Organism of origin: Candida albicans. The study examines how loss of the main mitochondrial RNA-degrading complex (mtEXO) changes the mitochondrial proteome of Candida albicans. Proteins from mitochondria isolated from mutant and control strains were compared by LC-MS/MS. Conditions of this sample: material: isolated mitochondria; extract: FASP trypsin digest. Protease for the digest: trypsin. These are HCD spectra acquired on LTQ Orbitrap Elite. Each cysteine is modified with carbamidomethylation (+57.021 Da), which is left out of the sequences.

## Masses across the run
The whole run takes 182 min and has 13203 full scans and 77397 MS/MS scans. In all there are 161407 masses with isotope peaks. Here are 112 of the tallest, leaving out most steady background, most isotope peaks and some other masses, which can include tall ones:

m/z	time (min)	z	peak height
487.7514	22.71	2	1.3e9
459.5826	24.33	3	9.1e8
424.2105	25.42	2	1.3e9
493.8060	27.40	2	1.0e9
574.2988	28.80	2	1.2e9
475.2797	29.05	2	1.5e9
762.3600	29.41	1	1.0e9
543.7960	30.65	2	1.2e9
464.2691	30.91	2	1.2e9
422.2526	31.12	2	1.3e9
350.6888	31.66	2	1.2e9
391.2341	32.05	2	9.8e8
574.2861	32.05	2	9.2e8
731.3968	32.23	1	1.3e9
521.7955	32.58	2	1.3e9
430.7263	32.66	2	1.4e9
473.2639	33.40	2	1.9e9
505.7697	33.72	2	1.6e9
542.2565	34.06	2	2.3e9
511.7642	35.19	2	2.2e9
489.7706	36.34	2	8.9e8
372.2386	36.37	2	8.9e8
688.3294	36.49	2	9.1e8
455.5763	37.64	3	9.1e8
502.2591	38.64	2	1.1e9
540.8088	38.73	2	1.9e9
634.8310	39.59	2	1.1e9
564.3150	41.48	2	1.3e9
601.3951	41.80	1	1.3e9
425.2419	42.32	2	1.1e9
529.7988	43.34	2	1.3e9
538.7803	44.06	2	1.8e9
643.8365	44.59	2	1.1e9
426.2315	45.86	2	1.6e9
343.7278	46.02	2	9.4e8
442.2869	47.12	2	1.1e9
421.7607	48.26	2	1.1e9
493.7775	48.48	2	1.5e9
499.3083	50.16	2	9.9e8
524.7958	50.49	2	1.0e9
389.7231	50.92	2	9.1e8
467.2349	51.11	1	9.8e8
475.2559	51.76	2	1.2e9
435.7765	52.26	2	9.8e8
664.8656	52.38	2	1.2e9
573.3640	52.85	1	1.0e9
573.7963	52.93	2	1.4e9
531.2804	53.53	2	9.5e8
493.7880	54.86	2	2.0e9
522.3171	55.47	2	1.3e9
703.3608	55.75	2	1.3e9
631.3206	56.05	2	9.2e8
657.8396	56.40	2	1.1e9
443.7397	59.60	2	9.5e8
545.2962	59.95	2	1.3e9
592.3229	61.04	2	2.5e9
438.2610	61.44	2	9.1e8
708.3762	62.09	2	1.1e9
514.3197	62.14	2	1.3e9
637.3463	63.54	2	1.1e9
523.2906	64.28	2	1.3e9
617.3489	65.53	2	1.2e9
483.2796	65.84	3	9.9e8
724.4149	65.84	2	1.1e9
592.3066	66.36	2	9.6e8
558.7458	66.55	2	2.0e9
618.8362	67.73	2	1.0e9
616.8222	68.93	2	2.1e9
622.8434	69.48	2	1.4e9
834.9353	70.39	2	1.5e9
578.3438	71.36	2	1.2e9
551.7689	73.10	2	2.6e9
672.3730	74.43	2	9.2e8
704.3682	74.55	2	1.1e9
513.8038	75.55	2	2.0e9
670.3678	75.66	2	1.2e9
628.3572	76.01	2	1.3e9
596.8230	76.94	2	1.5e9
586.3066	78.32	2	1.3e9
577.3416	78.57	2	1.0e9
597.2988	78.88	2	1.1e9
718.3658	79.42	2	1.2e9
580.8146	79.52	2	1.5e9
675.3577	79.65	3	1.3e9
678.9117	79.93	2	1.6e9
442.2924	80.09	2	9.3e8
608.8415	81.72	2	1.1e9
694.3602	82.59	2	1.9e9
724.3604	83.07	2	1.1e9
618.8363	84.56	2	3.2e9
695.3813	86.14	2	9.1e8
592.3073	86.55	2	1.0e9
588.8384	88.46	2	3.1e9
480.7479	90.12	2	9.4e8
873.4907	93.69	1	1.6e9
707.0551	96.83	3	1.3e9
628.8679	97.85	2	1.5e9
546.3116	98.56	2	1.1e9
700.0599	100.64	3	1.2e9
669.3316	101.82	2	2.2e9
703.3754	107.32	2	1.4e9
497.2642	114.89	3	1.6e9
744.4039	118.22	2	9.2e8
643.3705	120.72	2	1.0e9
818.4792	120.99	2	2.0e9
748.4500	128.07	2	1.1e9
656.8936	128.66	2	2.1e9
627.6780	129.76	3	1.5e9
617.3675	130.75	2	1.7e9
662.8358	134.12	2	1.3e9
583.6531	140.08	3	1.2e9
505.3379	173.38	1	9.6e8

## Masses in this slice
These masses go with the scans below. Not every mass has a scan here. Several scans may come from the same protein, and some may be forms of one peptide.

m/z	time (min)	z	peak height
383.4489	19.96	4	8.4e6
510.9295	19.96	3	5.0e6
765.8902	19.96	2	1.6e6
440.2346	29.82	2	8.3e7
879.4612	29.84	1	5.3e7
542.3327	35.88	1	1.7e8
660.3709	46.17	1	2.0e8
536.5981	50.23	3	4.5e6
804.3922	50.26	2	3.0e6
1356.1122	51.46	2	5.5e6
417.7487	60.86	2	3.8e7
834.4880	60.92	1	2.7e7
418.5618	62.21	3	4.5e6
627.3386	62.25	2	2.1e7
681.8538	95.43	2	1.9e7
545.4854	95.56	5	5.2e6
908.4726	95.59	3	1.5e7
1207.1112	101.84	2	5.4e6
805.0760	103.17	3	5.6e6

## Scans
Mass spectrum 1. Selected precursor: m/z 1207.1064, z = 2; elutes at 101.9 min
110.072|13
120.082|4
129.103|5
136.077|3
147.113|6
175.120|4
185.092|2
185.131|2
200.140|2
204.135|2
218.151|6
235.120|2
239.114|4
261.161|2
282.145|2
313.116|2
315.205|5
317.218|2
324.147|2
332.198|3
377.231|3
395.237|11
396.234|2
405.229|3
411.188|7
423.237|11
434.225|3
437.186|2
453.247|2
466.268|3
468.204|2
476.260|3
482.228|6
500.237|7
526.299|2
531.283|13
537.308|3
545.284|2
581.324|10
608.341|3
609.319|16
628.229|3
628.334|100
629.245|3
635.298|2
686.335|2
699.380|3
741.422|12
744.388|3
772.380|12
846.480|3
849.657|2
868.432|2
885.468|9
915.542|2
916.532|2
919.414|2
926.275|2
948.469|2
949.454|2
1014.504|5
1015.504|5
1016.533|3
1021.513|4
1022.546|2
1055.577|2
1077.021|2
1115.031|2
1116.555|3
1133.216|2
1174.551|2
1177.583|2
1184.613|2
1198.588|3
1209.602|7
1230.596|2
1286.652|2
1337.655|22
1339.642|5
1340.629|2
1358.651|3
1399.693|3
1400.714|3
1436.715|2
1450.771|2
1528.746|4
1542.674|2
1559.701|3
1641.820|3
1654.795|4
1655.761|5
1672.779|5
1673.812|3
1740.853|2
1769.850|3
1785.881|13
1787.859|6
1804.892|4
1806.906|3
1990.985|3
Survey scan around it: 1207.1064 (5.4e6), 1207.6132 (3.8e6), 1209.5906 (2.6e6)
Explained peaks: 147.11 y1, 218.15 y2, 434.23 y4, 531.28 y5, 628.33 y6, 741.42 y7, 1055.58 y10, 1184.61 y11, 1399.69 y13, 1528.75 y14, 1641.82 y15, 1804.89 y16, 1990.99 y17, 1115.03 y19^2+, 185.13 b2, 423.24 b4, 609.32 b5, 772.38 b6, 885.47 b7, 1014.50 b8, 1358.65 b11, 1559.70 b13, 1672.78 b14, 1785.88 b15, 129.10 y1-H2O, 200.14 y2-H2O, 1787.86 y16-NH3, 405.23 b4-H2O, 1340.63 b11-H2O, 1542.67 b13-NH3, 1654.80 b14-H2O, 1655.76 b14-NH3, 581.32 a5, 744.39 a6, 1198.59 precursor-NH3^2+, 185.09 internal PS, 239.11 internal TH, 282.15 internal PPS, 324.15 internal HW, 411.19 internal PPSE, 482.23 internal PPSEA, 110.07 imm H, 136.08 imm Y, 1015.50 b8 isotope
Ranking:
1. ALTHWYIETNENSILPPSEAK	0.99
Source protein: Dolichyl-phosphate-mannose--protein mannosyltransferase 1 (PMT1, O74189)

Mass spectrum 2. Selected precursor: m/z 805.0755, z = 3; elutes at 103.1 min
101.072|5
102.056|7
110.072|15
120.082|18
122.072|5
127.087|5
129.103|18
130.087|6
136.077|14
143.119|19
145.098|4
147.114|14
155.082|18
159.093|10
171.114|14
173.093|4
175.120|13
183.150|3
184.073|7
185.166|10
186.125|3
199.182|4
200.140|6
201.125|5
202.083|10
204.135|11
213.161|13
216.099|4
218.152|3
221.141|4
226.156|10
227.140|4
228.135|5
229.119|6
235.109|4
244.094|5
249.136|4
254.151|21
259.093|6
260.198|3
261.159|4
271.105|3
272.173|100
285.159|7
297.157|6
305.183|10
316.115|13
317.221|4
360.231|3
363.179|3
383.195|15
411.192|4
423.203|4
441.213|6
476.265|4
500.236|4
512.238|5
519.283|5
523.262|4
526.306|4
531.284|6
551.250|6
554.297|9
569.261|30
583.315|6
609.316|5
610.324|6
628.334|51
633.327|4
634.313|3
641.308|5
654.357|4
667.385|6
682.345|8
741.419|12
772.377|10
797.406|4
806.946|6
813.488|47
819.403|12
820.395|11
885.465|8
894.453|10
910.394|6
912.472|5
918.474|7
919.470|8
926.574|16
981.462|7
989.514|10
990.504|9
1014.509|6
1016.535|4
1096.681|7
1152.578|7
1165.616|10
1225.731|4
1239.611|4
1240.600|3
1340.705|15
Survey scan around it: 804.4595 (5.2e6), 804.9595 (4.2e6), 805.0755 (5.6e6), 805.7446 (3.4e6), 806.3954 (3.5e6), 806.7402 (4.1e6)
The same neutral mass as scan 1, in a different charge state. Recurring here: scan 1's b6, b7, b8, y1, y2, y5, y6 and y7.
Explained peaks: 147.11 y1, 218.15 y2, 531.28 y5, 628.33 y6, 741.42 y7, 609.32 b5, 772.38 b6, 885.47 b7, 1014.51 b8, 990.50 b17^2+, 129.10 y1-H2O, 130.09 y1-NH3, 200.14 y2-H2O, 201.13 y2-NH3, 610.32 y6-H2O, 519.28 y10-H2O^2+, 894.45 y16-NH3^2+, 411.19 internal PPSE, 102.06 imm E, 110.07 imm H, 136.08 imm Y, 159.09 imm W
Ranking:
1. ALTHWYIETNENSILPPSEAK	0.98
Source protein: Dolichyl-phosphate-mannose--protein mannosyltransferase 1 (PMT1, O74189)

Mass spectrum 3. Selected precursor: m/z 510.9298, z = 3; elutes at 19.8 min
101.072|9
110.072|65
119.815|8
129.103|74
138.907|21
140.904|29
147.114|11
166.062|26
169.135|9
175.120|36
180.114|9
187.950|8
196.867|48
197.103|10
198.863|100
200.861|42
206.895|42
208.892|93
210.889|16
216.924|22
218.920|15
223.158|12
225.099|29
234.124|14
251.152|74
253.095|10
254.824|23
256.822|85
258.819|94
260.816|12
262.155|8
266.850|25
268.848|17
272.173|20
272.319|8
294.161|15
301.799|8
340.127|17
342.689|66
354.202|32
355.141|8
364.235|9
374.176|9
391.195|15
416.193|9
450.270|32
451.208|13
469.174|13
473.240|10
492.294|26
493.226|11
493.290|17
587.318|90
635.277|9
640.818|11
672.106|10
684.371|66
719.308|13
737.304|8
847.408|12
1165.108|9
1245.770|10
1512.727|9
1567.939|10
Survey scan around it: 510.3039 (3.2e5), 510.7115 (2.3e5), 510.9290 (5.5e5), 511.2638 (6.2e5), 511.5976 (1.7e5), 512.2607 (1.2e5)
Explained peaks: 175.12 y1, 391.20 y3, 587.32 y5, 294.16 y5^2+, 684.37 y6, 342.69 y6^2+, 640.82 y11^2+, 251.15 b2, 719.31 b6, 847.41 b7, 473.24 y4-NH3, 223.16 a2, 340.13 internal SHD, 110.07 imm H
Ranking:
1. LHSHDEKPPVSER	0.99
Source protein: Dolichyl-phosphate-mannose--protein mannosyltransferase 1 (PMT1, O74189)

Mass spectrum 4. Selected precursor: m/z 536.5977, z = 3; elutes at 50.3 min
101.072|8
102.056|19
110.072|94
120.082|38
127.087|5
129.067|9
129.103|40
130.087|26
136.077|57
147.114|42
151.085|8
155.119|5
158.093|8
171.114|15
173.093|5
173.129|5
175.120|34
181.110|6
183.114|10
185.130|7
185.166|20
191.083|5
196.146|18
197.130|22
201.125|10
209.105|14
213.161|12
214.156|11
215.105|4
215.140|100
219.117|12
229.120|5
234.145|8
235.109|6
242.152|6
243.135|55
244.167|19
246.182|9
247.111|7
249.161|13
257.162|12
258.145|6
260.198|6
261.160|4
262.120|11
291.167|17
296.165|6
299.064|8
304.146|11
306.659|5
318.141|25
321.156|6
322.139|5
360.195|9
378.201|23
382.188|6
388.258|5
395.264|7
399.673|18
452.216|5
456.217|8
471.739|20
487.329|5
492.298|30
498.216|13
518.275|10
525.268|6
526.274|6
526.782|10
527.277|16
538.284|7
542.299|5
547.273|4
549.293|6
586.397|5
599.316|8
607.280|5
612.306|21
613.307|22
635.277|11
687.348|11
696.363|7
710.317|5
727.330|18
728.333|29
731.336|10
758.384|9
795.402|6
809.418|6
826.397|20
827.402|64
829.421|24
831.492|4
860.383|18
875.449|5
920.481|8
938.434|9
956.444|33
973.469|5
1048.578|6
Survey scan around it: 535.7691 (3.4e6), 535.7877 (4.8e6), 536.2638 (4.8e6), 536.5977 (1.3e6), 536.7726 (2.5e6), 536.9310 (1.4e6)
Explained peaks: 147.11 y1, 246.18 y2, 549.29 y5, 696.36 y6, 209.11 b2, 498.22 b5, 635.28 b6, 318.14 b6^2+, 399.67 b7^2+, 456.22 b8^2+, 129.10 y1-H2O, 130.09 y1-NH3, 322.14 b3-H2O, 181.11 a2, 607.28 a6, 102.06 imm E, 110.07 imm H, 120.08 imm F, 136.08 imm Y
Ranking:
1. HAMTGHYLFSSEVK selected as M+1	0.99
Source protein: Dolichyl-phosphate-mannose--protein mannosyltransferase 1 (PMT1, O74189)

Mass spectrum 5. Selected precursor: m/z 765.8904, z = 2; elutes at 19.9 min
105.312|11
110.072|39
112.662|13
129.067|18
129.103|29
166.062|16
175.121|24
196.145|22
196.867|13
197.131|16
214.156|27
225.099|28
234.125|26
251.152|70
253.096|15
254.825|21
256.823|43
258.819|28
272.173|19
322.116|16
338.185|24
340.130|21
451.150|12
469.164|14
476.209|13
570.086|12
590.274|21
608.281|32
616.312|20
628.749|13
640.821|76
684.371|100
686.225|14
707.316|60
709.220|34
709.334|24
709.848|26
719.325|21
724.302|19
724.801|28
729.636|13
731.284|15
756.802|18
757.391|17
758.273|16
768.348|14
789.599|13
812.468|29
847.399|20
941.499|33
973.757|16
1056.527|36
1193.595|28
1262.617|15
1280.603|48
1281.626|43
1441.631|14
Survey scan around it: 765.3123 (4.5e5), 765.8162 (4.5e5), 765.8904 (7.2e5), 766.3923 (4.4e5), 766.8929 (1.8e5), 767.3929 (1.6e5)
The same neutral mass as scan 3, in a different charge state and at about the same time. Recurring here: that scan's b2, b6, b7, y1, y6 and y11^2+.
Explained peaks: 175.12 y1, 684.37 y6, 812.47 y7, 941.50 y8, 1056.53 y9, 1193.60 y10, 1280.60 y11, 640.82 y11^2+, 709.33 y12^2+, 251.15 b2, 338.19 b3, 590.27 b5, 719.33 b6, 847.40 b7, 1262.62 y11-H2O, 757.39 precursor-NH3^2+, 197.13 internal PV, 225.10 internal HS, 253.10 internal HD, 322.12 internal SHD-H2O, 340.13 internal SHD, 110.07 imm H
Ranking:
1. LHSHDEKPPVSER	0.99
Source protein: Dolichyl-phosphate-mannose--protein mannosyltransferase 1 (PMT1, O74189)

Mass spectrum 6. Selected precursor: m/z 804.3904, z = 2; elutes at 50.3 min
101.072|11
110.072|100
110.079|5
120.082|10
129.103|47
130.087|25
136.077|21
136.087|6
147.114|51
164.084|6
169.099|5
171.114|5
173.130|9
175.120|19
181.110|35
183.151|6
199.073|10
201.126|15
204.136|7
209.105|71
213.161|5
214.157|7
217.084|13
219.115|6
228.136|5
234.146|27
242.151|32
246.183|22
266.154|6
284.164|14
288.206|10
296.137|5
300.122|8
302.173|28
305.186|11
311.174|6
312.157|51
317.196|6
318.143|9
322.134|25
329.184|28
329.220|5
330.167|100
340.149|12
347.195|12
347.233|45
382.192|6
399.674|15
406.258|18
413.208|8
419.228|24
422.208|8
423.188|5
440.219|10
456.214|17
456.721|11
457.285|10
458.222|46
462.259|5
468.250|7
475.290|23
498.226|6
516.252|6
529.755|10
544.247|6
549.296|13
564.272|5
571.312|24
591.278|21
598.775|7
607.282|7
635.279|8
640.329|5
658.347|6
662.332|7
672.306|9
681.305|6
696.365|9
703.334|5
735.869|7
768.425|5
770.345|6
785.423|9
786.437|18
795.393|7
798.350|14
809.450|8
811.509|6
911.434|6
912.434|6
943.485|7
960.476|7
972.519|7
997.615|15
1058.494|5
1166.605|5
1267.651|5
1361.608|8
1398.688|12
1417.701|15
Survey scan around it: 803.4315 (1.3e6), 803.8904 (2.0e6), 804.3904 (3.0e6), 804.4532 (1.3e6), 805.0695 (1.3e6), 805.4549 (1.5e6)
Explained peaks: 147.11 y1, 246.18 y2, 462.26 y4, 549.30 y5, 696.37 y6, 809.45 y7, 972.52 y8, 1166.61 y10, 1267.65 y11, 1398.69 y12, 209.11 b2, 340.15 b3, 498.23 b5, 635.28 b6, 798.35 b7, 399.67 b7^2+, 911.43 b8, 456.21 b8^2+, 1058.49 b9, 529.76 b9^2+, 1361.61 b12, 681.31 b12^2+, 129.10 y1-H2O, 130.09 y1-NH3, 322.13 b3-H2O, 423.19 b4-H2O, 564.27 b10-H2O^2+, 672.31 b12-H2O^2+, 181.11 a2, 312.16 a3, 607.28 a6, 770.35 a7, 795.39 precursor-NH3^2+, 296.14 internal TGH, 110.07 imm H, 120.08 imm F, 136.08 imm Y, 912.43 b8 isotope
Ranking:
1. HAMTGHYLFSSEVK selected as M+1	0.99
Source protein: Dolichyl-phosphate-mannose--protein mannosyltransferase 1 (PMT1, O74189)

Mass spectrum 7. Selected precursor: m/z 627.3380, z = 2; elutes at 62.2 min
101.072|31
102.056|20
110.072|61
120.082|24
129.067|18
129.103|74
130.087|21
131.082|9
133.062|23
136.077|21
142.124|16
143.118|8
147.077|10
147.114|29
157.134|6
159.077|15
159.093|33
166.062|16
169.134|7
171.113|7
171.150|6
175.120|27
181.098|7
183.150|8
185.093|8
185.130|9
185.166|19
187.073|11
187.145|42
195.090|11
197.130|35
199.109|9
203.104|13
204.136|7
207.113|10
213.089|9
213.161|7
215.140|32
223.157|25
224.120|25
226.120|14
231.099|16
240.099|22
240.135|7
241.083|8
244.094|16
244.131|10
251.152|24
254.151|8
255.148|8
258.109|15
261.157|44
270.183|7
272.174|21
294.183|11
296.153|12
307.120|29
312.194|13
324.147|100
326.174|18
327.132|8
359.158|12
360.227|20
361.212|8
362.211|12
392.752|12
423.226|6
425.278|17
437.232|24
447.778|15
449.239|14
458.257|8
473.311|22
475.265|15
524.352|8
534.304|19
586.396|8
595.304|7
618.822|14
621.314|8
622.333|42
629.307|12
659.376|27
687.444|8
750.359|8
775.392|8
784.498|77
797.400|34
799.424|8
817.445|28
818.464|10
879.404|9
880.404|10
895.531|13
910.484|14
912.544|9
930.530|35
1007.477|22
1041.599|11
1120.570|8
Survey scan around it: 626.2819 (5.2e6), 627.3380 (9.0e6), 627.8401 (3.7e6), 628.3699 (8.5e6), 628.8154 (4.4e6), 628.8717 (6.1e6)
Explained peaks: 147.11 y1, 261.16 y2, 449.24 y4, 659.38 y6, 817.45 y8, 930.53 y9, 534.30 y10^2+, 324.15 b2, 437.23 b3, 595.30 b5, 129.10 y1-H2O, 130.09 y1-NH3, 244.13 y2-NH3, 296.15 a2, 618.82 precursor-NH3^2+, 294.18 internal TPL-H2O, 312.19 internal TPL, 110.07 imm H, 159.09 imm W
Ranking:
1. WHLGTPLSTNK	0.99
Source protein: Dolichyl-phosphate-mannose--protein mannosyltransferase 1 (PMT1, O74189)
Probably mixed in: DQQEEYWPR (2+), giving 175.12 y1, 244.09 b2, 272.17 y2, 458.26 y3, 621.31 y4, 750.36 y5, 879.40 y6

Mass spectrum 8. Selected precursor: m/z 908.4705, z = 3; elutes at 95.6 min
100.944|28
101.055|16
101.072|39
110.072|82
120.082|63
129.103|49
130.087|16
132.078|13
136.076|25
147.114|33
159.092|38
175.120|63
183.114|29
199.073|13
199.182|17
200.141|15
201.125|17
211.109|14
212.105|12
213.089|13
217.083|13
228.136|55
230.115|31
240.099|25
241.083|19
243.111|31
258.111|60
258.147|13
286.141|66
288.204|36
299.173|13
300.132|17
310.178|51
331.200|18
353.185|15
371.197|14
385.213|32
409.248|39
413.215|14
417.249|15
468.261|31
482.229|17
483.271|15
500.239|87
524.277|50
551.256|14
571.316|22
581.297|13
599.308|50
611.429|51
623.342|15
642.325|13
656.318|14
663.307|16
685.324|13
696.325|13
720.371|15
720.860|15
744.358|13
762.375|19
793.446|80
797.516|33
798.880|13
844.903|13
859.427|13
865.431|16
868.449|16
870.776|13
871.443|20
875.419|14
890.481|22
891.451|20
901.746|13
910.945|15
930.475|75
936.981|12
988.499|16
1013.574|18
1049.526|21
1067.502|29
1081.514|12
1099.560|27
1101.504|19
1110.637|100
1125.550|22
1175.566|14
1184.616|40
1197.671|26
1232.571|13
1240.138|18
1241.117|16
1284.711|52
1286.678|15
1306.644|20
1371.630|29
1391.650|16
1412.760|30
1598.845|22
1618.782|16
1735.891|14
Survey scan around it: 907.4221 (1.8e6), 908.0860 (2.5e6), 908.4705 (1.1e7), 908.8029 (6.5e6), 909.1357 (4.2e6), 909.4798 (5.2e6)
Explained peaks: 175.12 y1, 288.20 y2, 611.43 y5, 797.52 y6, 1013.57 y8, 1110.64 y9, 1197.67 y10, 1284.71 y11, 1412.76 y12, 1598.85 y13, 1735.89 y14, 868.45 y14^2+, 936.98 y15^2+, 1099.56 y18^2+, 1184.62 y20^2+, 870.78 y22^3+, 228.14 b2, 413.22 b4, 988.50 b9, 1125.55 b10, 656.32 b11^2+, 1240.14 y21-NH3^2+, 211.11 b2-NH3, 798.88 b14-NH3^2+, 200.14 a2, 299.17 internal QGL, 300.13 internal NQG, 101.07 imm Q, 110.07 imm H, 159.09 imm W
Ranking:
1. INQGLTSHHHWQSSPSEWPLLLR	0.99
Source protein: Dolichyl-phosphate-mannose--protein mannosyltransferase 1 (PMT1, O74189)

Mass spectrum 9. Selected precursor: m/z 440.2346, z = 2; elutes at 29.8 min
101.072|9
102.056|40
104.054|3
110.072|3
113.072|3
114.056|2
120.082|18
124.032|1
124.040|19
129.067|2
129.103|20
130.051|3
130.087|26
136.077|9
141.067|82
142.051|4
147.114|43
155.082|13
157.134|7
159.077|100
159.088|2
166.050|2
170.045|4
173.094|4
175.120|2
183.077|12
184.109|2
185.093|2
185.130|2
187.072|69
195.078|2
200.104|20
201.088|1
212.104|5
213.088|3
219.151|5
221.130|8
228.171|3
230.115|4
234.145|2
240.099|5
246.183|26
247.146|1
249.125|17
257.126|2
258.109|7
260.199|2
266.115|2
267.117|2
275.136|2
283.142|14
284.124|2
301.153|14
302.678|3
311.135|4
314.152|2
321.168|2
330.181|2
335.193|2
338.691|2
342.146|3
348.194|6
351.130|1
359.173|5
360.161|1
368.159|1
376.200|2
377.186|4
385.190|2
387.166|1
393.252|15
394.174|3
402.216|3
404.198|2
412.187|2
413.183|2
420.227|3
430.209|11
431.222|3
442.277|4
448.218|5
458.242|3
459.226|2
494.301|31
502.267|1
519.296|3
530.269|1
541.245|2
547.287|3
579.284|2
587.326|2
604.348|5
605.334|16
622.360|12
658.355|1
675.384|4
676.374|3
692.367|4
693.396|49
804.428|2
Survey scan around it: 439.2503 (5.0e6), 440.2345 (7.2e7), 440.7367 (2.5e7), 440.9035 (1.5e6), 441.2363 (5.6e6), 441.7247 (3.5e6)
Explained peaks: 147.11 y1, 246.18 y2, 393.25 y3, 494.30 y4, 622.36 y5, 693.40 y6, 187.07 b2, 258.11 b3, 129.10 y1-H2O, 130.09 y1-NH3, 228.17 y2-H2O, 604.35 y5-H2O, 605.33 y5-NH3, 302.68 y5-H2O^2+, 675.38 y6-H2O, 676.37 y6-NH3, 338.69 y6-NH3^2+, 804.43 y7-H2O, 240.10 b3-H2O, 368.16 b4-H2O, 159.08 a2, 230.12 a3, 173.09 internal EA-CO, 183.08 internal EA-H2O, 200.10 internal AQ, 201.09 internal EA, 219.15 internal FV-CO, 221.13 internal TF-CO, 247.15 internal FV, 249.13 internal TF, 283.14 internal AQT-H2O, 301.15 internal AQT, 330.18 internal TFV-H2O, 348.19 internal TFV, 359.17 internal QTF-H2O, 377.19 internal QTF, 101.07 imm Q, 102.06 imm E, 120.08 imm F
Ranking:
1. GEAQTFVK	0.99
Source protein: Dolichyl-phosphate-mannose--protein mannosyltransferase 1 (PMT1, O74189)

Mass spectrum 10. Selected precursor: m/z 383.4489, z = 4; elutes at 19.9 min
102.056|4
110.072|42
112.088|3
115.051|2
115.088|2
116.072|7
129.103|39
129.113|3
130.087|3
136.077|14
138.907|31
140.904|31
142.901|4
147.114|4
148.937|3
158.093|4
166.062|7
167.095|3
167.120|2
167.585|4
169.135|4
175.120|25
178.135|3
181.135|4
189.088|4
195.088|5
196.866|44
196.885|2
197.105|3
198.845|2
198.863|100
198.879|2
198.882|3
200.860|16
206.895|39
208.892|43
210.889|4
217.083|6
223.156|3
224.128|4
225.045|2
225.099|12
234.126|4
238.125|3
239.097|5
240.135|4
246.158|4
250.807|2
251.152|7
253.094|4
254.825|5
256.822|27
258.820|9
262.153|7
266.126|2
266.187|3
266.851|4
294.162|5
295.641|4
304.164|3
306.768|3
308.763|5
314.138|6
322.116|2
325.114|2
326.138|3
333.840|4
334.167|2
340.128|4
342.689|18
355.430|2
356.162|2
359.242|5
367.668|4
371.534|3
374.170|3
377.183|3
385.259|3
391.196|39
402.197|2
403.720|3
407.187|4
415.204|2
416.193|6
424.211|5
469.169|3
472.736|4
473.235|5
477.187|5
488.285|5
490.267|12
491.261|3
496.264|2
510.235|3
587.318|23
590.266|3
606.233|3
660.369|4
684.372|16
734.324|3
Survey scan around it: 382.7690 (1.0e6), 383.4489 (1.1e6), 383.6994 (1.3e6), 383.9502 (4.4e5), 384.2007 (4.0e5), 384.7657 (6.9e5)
Same neutral mass as scan 5, at another charge and at about the same time. Recurring here: that scan's b2, b5, y1 and y6.
Explained peaks: 175.12 y1, 304.16 y2, 391.20 y3, 490.27 y4, 587.32 y5, 294.16 y5^2+, 684.37 y6, 342.69 y6^2+, 473.24 y12^3+, 251.15 b2, 238.13 b4^2+, 590.27 b5, 295.64 b5^2+, 424.21 b7^2+, 472.74 b8^2+, 158.09 y1-NH3, 374.17 y3-NH3, 415.20 b7-H2O^2+, 223.16 a2, 322.12 internal SHD-H2O, 340.13 internal SHD, 469.17 internal SHDE, 477.19 internal HSHD, 510.24 internal HDEK, 102.06 imm E, 110.07 imm H, 112.09 imm R-NH3, 129.11 imm R
Ranking:
1. LHSHDEKPPVSER	0.99
Source protein: Dolichyl-phosphate-mannose--protein mannosyltransferase 1 (PMT1, O74189)

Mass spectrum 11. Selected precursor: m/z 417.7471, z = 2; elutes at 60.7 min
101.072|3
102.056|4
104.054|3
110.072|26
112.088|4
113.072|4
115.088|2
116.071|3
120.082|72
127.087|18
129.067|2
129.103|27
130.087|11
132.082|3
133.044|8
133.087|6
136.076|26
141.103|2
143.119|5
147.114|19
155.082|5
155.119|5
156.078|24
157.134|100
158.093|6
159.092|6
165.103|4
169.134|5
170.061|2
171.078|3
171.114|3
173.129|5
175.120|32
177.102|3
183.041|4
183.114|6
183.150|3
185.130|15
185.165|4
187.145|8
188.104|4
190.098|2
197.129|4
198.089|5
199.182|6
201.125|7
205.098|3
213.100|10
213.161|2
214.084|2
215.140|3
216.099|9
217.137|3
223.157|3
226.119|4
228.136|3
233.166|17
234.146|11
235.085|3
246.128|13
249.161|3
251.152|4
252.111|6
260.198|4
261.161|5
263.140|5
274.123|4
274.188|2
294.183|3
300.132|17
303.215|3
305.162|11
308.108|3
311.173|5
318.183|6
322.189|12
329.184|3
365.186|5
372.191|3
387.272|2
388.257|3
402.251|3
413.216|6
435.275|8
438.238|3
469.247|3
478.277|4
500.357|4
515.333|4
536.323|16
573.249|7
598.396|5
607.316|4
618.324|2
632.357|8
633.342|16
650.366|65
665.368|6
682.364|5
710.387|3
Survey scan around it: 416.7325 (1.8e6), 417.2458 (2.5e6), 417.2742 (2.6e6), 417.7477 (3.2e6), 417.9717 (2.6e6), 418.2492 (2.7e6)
Explained peaks: 175.12 y1, 322.19 y2, 435.28 y3, 536.32 y4, 650.37 y5, 185.13 b2, 158.09 y1-NH3, 305.16 y2-NH3, 632.36 y5-H2O, 633.34 y5-NH3, 157.13 a2, 187.15 internal TI-CO, 188.10 internal NT-CO, 197.13 internal TI-H2O, 198.09 internal NT-H2O, 215.14 internal TI, 216.10 internal NT, 228.14 internal IN, 233.17 internal IF-CO, 261.16 internal IF, 311.17 internal INT-H2O, 329.18 internal INT, 112.09 imm R-NH3, 120.08 imm F
Ranking:
1. AINTIFR	0.90
Source protein: Dolichyl-phosphate-mannose--protein mannosyltransferase 1 (PMT1, O74189)

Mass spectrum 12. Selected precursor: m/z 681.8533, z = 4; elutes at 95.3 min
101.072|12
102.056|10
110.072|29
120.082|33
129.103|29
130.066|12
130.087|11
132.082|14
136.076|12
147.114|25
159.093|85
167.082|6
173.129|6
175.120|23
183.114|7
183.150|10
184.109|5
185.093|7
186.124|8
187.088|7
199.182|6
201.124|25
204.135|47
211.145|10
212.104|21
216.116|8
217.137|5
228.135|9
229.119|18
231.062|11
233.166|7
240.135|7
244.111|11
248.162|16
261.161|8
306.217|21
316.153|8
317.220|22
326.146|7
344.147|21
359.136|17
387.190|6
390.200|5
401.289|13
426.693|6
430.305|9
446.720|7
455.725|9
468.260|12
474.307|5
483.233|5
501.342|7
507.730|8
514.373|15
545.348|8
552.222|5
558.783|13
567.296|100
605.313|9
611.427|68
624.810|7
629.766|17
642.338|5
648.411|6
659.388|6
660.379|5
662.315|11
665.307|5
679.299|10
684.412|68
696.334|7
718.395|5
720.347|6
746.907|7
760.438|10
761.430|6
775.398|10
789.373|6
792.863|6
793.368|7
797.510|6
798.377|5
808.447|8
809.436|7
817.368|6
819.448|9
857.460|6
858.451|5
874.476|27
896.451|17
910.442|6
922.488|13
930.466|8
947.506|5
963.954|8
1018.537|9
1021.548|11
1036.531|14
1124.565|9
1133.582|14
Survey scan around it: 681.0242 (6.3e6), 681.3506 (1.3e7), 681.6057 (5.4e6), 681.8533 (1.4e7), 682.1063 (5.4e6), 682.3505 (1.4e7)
Explained peaks: 175.12 y1, 401.29 y3, 514.37 y4, 611.43 y5, 306.22 y5^2+, 797.51 y6, 228.14 b2, 720.35 b12^2+, 963.95 b17^2+, 798.38 b14-H2O^2+, 326.15 internal TSH, 101.07 imm Q, 102.06 imm E, 110.07 imm H, 159.09 imm W
Ranking:
1. INQGLTSHHHWQSSPSEWPLLLR selected as M+1	0.85
Source protein: Dolichyl-phosphate-mannose--protein mannosyltransferase 1 (PMT1, O74189)

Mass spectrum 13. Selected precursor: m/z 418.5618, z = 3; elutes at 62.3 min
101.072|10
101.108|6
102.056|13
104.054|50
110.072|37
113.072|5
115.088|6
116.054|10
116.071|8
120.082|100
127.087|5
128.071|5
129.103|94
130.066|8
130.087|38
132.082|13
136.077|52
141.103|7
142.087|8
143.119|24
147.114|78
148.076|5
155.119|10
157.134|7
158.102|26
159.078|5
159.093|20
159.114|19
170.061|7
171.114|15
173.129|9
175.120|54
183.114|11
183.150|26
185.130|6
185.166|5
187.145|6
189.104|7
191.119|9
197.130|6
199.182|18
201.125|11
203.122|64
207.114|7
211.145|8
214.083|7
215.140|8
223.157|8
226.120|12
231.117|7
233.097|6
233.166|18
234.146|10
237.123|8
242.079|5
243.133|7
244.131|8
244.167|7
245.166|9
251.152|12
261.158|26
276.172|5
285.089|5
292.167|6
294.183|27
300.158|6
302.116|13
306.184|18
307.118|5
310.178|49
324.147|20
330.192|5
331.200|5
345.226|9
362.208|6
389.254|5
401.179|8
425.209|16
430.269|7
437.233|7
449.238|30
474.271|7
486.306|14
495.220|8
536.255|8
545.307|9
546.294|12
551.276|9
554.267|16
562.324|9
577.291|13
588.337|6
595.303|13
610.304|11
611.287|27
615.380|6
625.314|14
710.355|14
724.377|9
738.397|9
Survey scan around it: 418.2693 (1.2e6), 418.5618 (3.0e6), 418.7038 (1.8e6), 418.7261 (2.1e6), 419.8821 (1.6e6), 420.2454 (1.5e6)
The same neutral mass as scan 7, in a different charge state and at about the same time. Shared peaks include that scan's b2, b3, b5, y1, y2 and y4.
Explained peaks: 147.11 y1, 261.16 y2, 362.21 y3, 449.24 y4, 562.32 y5, 330.19 y6^2+, 324.15 b2, 437.23 b3, 595.30 b5, 129.10 y1-H2O, 130.09 y1-NH3, 244.13 y2-NH3, 577.29 b5-H2O, 101.11 imm K, 110.07 imm H, 159.09 imm W
Ranking:
1. WHLGTPLSTNK	0.99
Source protein: Dolichyl-phosphate-mannose--protein mannosyltransferase 1 (PMT1, O74189)

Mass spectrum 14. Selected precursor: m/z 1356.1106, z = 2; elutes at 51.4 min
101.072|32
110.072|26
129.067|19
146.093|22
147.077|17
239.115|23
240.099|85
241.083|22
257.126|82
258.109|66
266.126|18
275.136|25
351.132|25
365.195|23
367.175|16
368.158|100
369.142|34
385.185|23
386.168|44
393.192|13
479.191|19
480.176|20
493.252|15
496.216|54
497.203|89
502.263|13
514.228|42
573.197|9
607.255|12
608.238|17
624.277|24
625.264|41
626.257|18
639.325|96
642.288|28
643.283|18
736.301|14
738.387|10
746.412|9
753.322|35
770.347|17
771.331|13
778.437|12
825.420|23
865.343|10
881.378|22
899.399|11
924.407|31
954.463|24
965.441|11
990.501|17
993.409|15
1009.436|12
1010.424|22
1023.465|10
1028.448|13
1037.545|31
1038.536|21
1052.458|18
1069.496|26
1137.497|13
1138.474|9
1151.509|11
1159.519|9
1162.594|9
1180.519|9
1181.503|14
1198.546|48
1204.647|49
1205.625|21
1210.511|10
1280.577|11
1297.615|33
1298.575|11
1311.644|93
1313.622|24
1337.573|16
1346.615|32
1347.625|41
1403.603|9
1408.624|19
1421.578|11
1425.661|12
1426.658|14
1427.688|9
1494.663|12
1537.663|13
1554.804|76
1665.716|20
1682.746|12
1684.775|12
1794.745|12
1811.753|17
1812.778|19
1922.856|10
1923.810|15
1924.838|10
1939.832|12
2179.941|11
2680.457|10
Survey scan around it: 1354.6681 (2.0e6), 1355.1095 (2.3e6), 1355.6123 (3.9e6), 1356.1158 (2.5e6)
Explained peaks: 147.08 y1, 275.14 y2, 502.26 y4, 639.33 y5, 738.39 y6, 825.42 y7, 954.46 y8, 1069.50 y9, 1198.55 y10, 1297.62 y11, 1425.66 y12, 1682.75 y14, 257.13 b2, 385.19 b3, 514.23 b4, 642.29 b5, 770.35 b6, 129.07 y1-H2O, 258.11 y2-NH3, 1052.46 y9-NH3, 1180.52 y10-H2O, 1181.50 y10-NH3, 1280.58 y11-NH3, 1408.62 y12-NH3, 1537.66 y13-NH3, 1665.72 y14-NH3, 1922.86 y16-NH3, 239.12 b2-H2O, 240.10 b2-NH3, 367.18 b3-H2O, 368.16 b3-NH3, 496.22 b4-H2O, 497.20 b4-NH3, 624.28 b5-H2O, 625.26 b5-NH3, 753.32 b6-NH3, 881.38 b7-NH3, 1009.44 b8-H2O, 1010.42 b8-NH3, 1137.50 b9-H2O, 1138.47 b9-NH3, 1494.66 b12-NH3, 1159.52 b19-H2O^2+, 101.07 a1, 1346.62 precursor-NH3^2+, 266.13 internal HQ, 365.20 internal VHQ, 386.17 internal QQE, 493.25 internal HQVQ, 110.07 imm H, 1426.66 y12 isotope
Ranking:
1. QQQEQQQEQEQVEDESVHQVQQ selected as M+2	0.95
Source protein: Dolichyl-phosphate-mannose--protein mannosyltransferase 1 (PMT1, O74189)

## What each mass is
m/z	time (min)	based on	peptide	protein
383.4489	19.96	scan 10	LHSHDEKPPVSER	PMT1
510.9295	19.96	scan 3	LHSHDEKPPVSER	PMT1
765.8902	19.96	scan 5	LHSHDEKPPVSER	PMT1
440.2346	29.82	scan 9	GEAQTFVK	PMT1
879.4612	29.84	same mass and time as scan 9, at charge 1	GEAQTFVK	PMT1
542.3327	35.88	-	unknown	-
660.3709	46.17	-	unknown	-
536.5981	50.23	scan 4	HAMTGHYLFSSEVK selected as M+1	PMT1
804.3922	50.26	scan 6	HAMTGHYLFSSEVK selected as M+1	PMT1
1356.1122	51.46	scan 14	QQQEQQQEQEQVEDESVHQVQQ selected as M+2	PMT1
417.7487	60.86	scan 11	AINTIFR	PMT1
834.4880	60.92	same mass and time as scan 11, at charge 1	AINTIFR	PMT1
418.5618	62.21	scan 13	WHLGTPLSTNK	PMT1
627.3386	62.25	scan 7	WHLGTPLSTNK	PMT1
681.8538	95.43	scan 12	INQGLTSHHHWQSSPSEWPLLLR selected as M+1	PMT1
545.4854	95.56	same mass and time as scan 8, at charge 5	INQGLTSHHHWQSSPSEWPLLLR	PMT1
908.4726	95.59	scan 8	INQGLTSHHHWQSSPSEWPLLLR	PMT1
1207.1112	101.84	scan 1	ALTHWYIETNENSILPPSEAK	PMT1
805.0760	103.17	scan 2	ALTHWYIETNENSILPPSEAK	PMT1

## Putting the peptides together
- Scans 1, 2, 3, 4, 5, 6, 7, 8, 9, 10, 11, 12, 13 and 14: 8 peptides of Dolichyl-phosphate-mannose--protein mannosyltransferase 1 (PMT1, O74189). These scans cover residues 423-435, 469-483, 486-499, 519-539, 562-584, 626-636 and 856-877 of its 877 residues.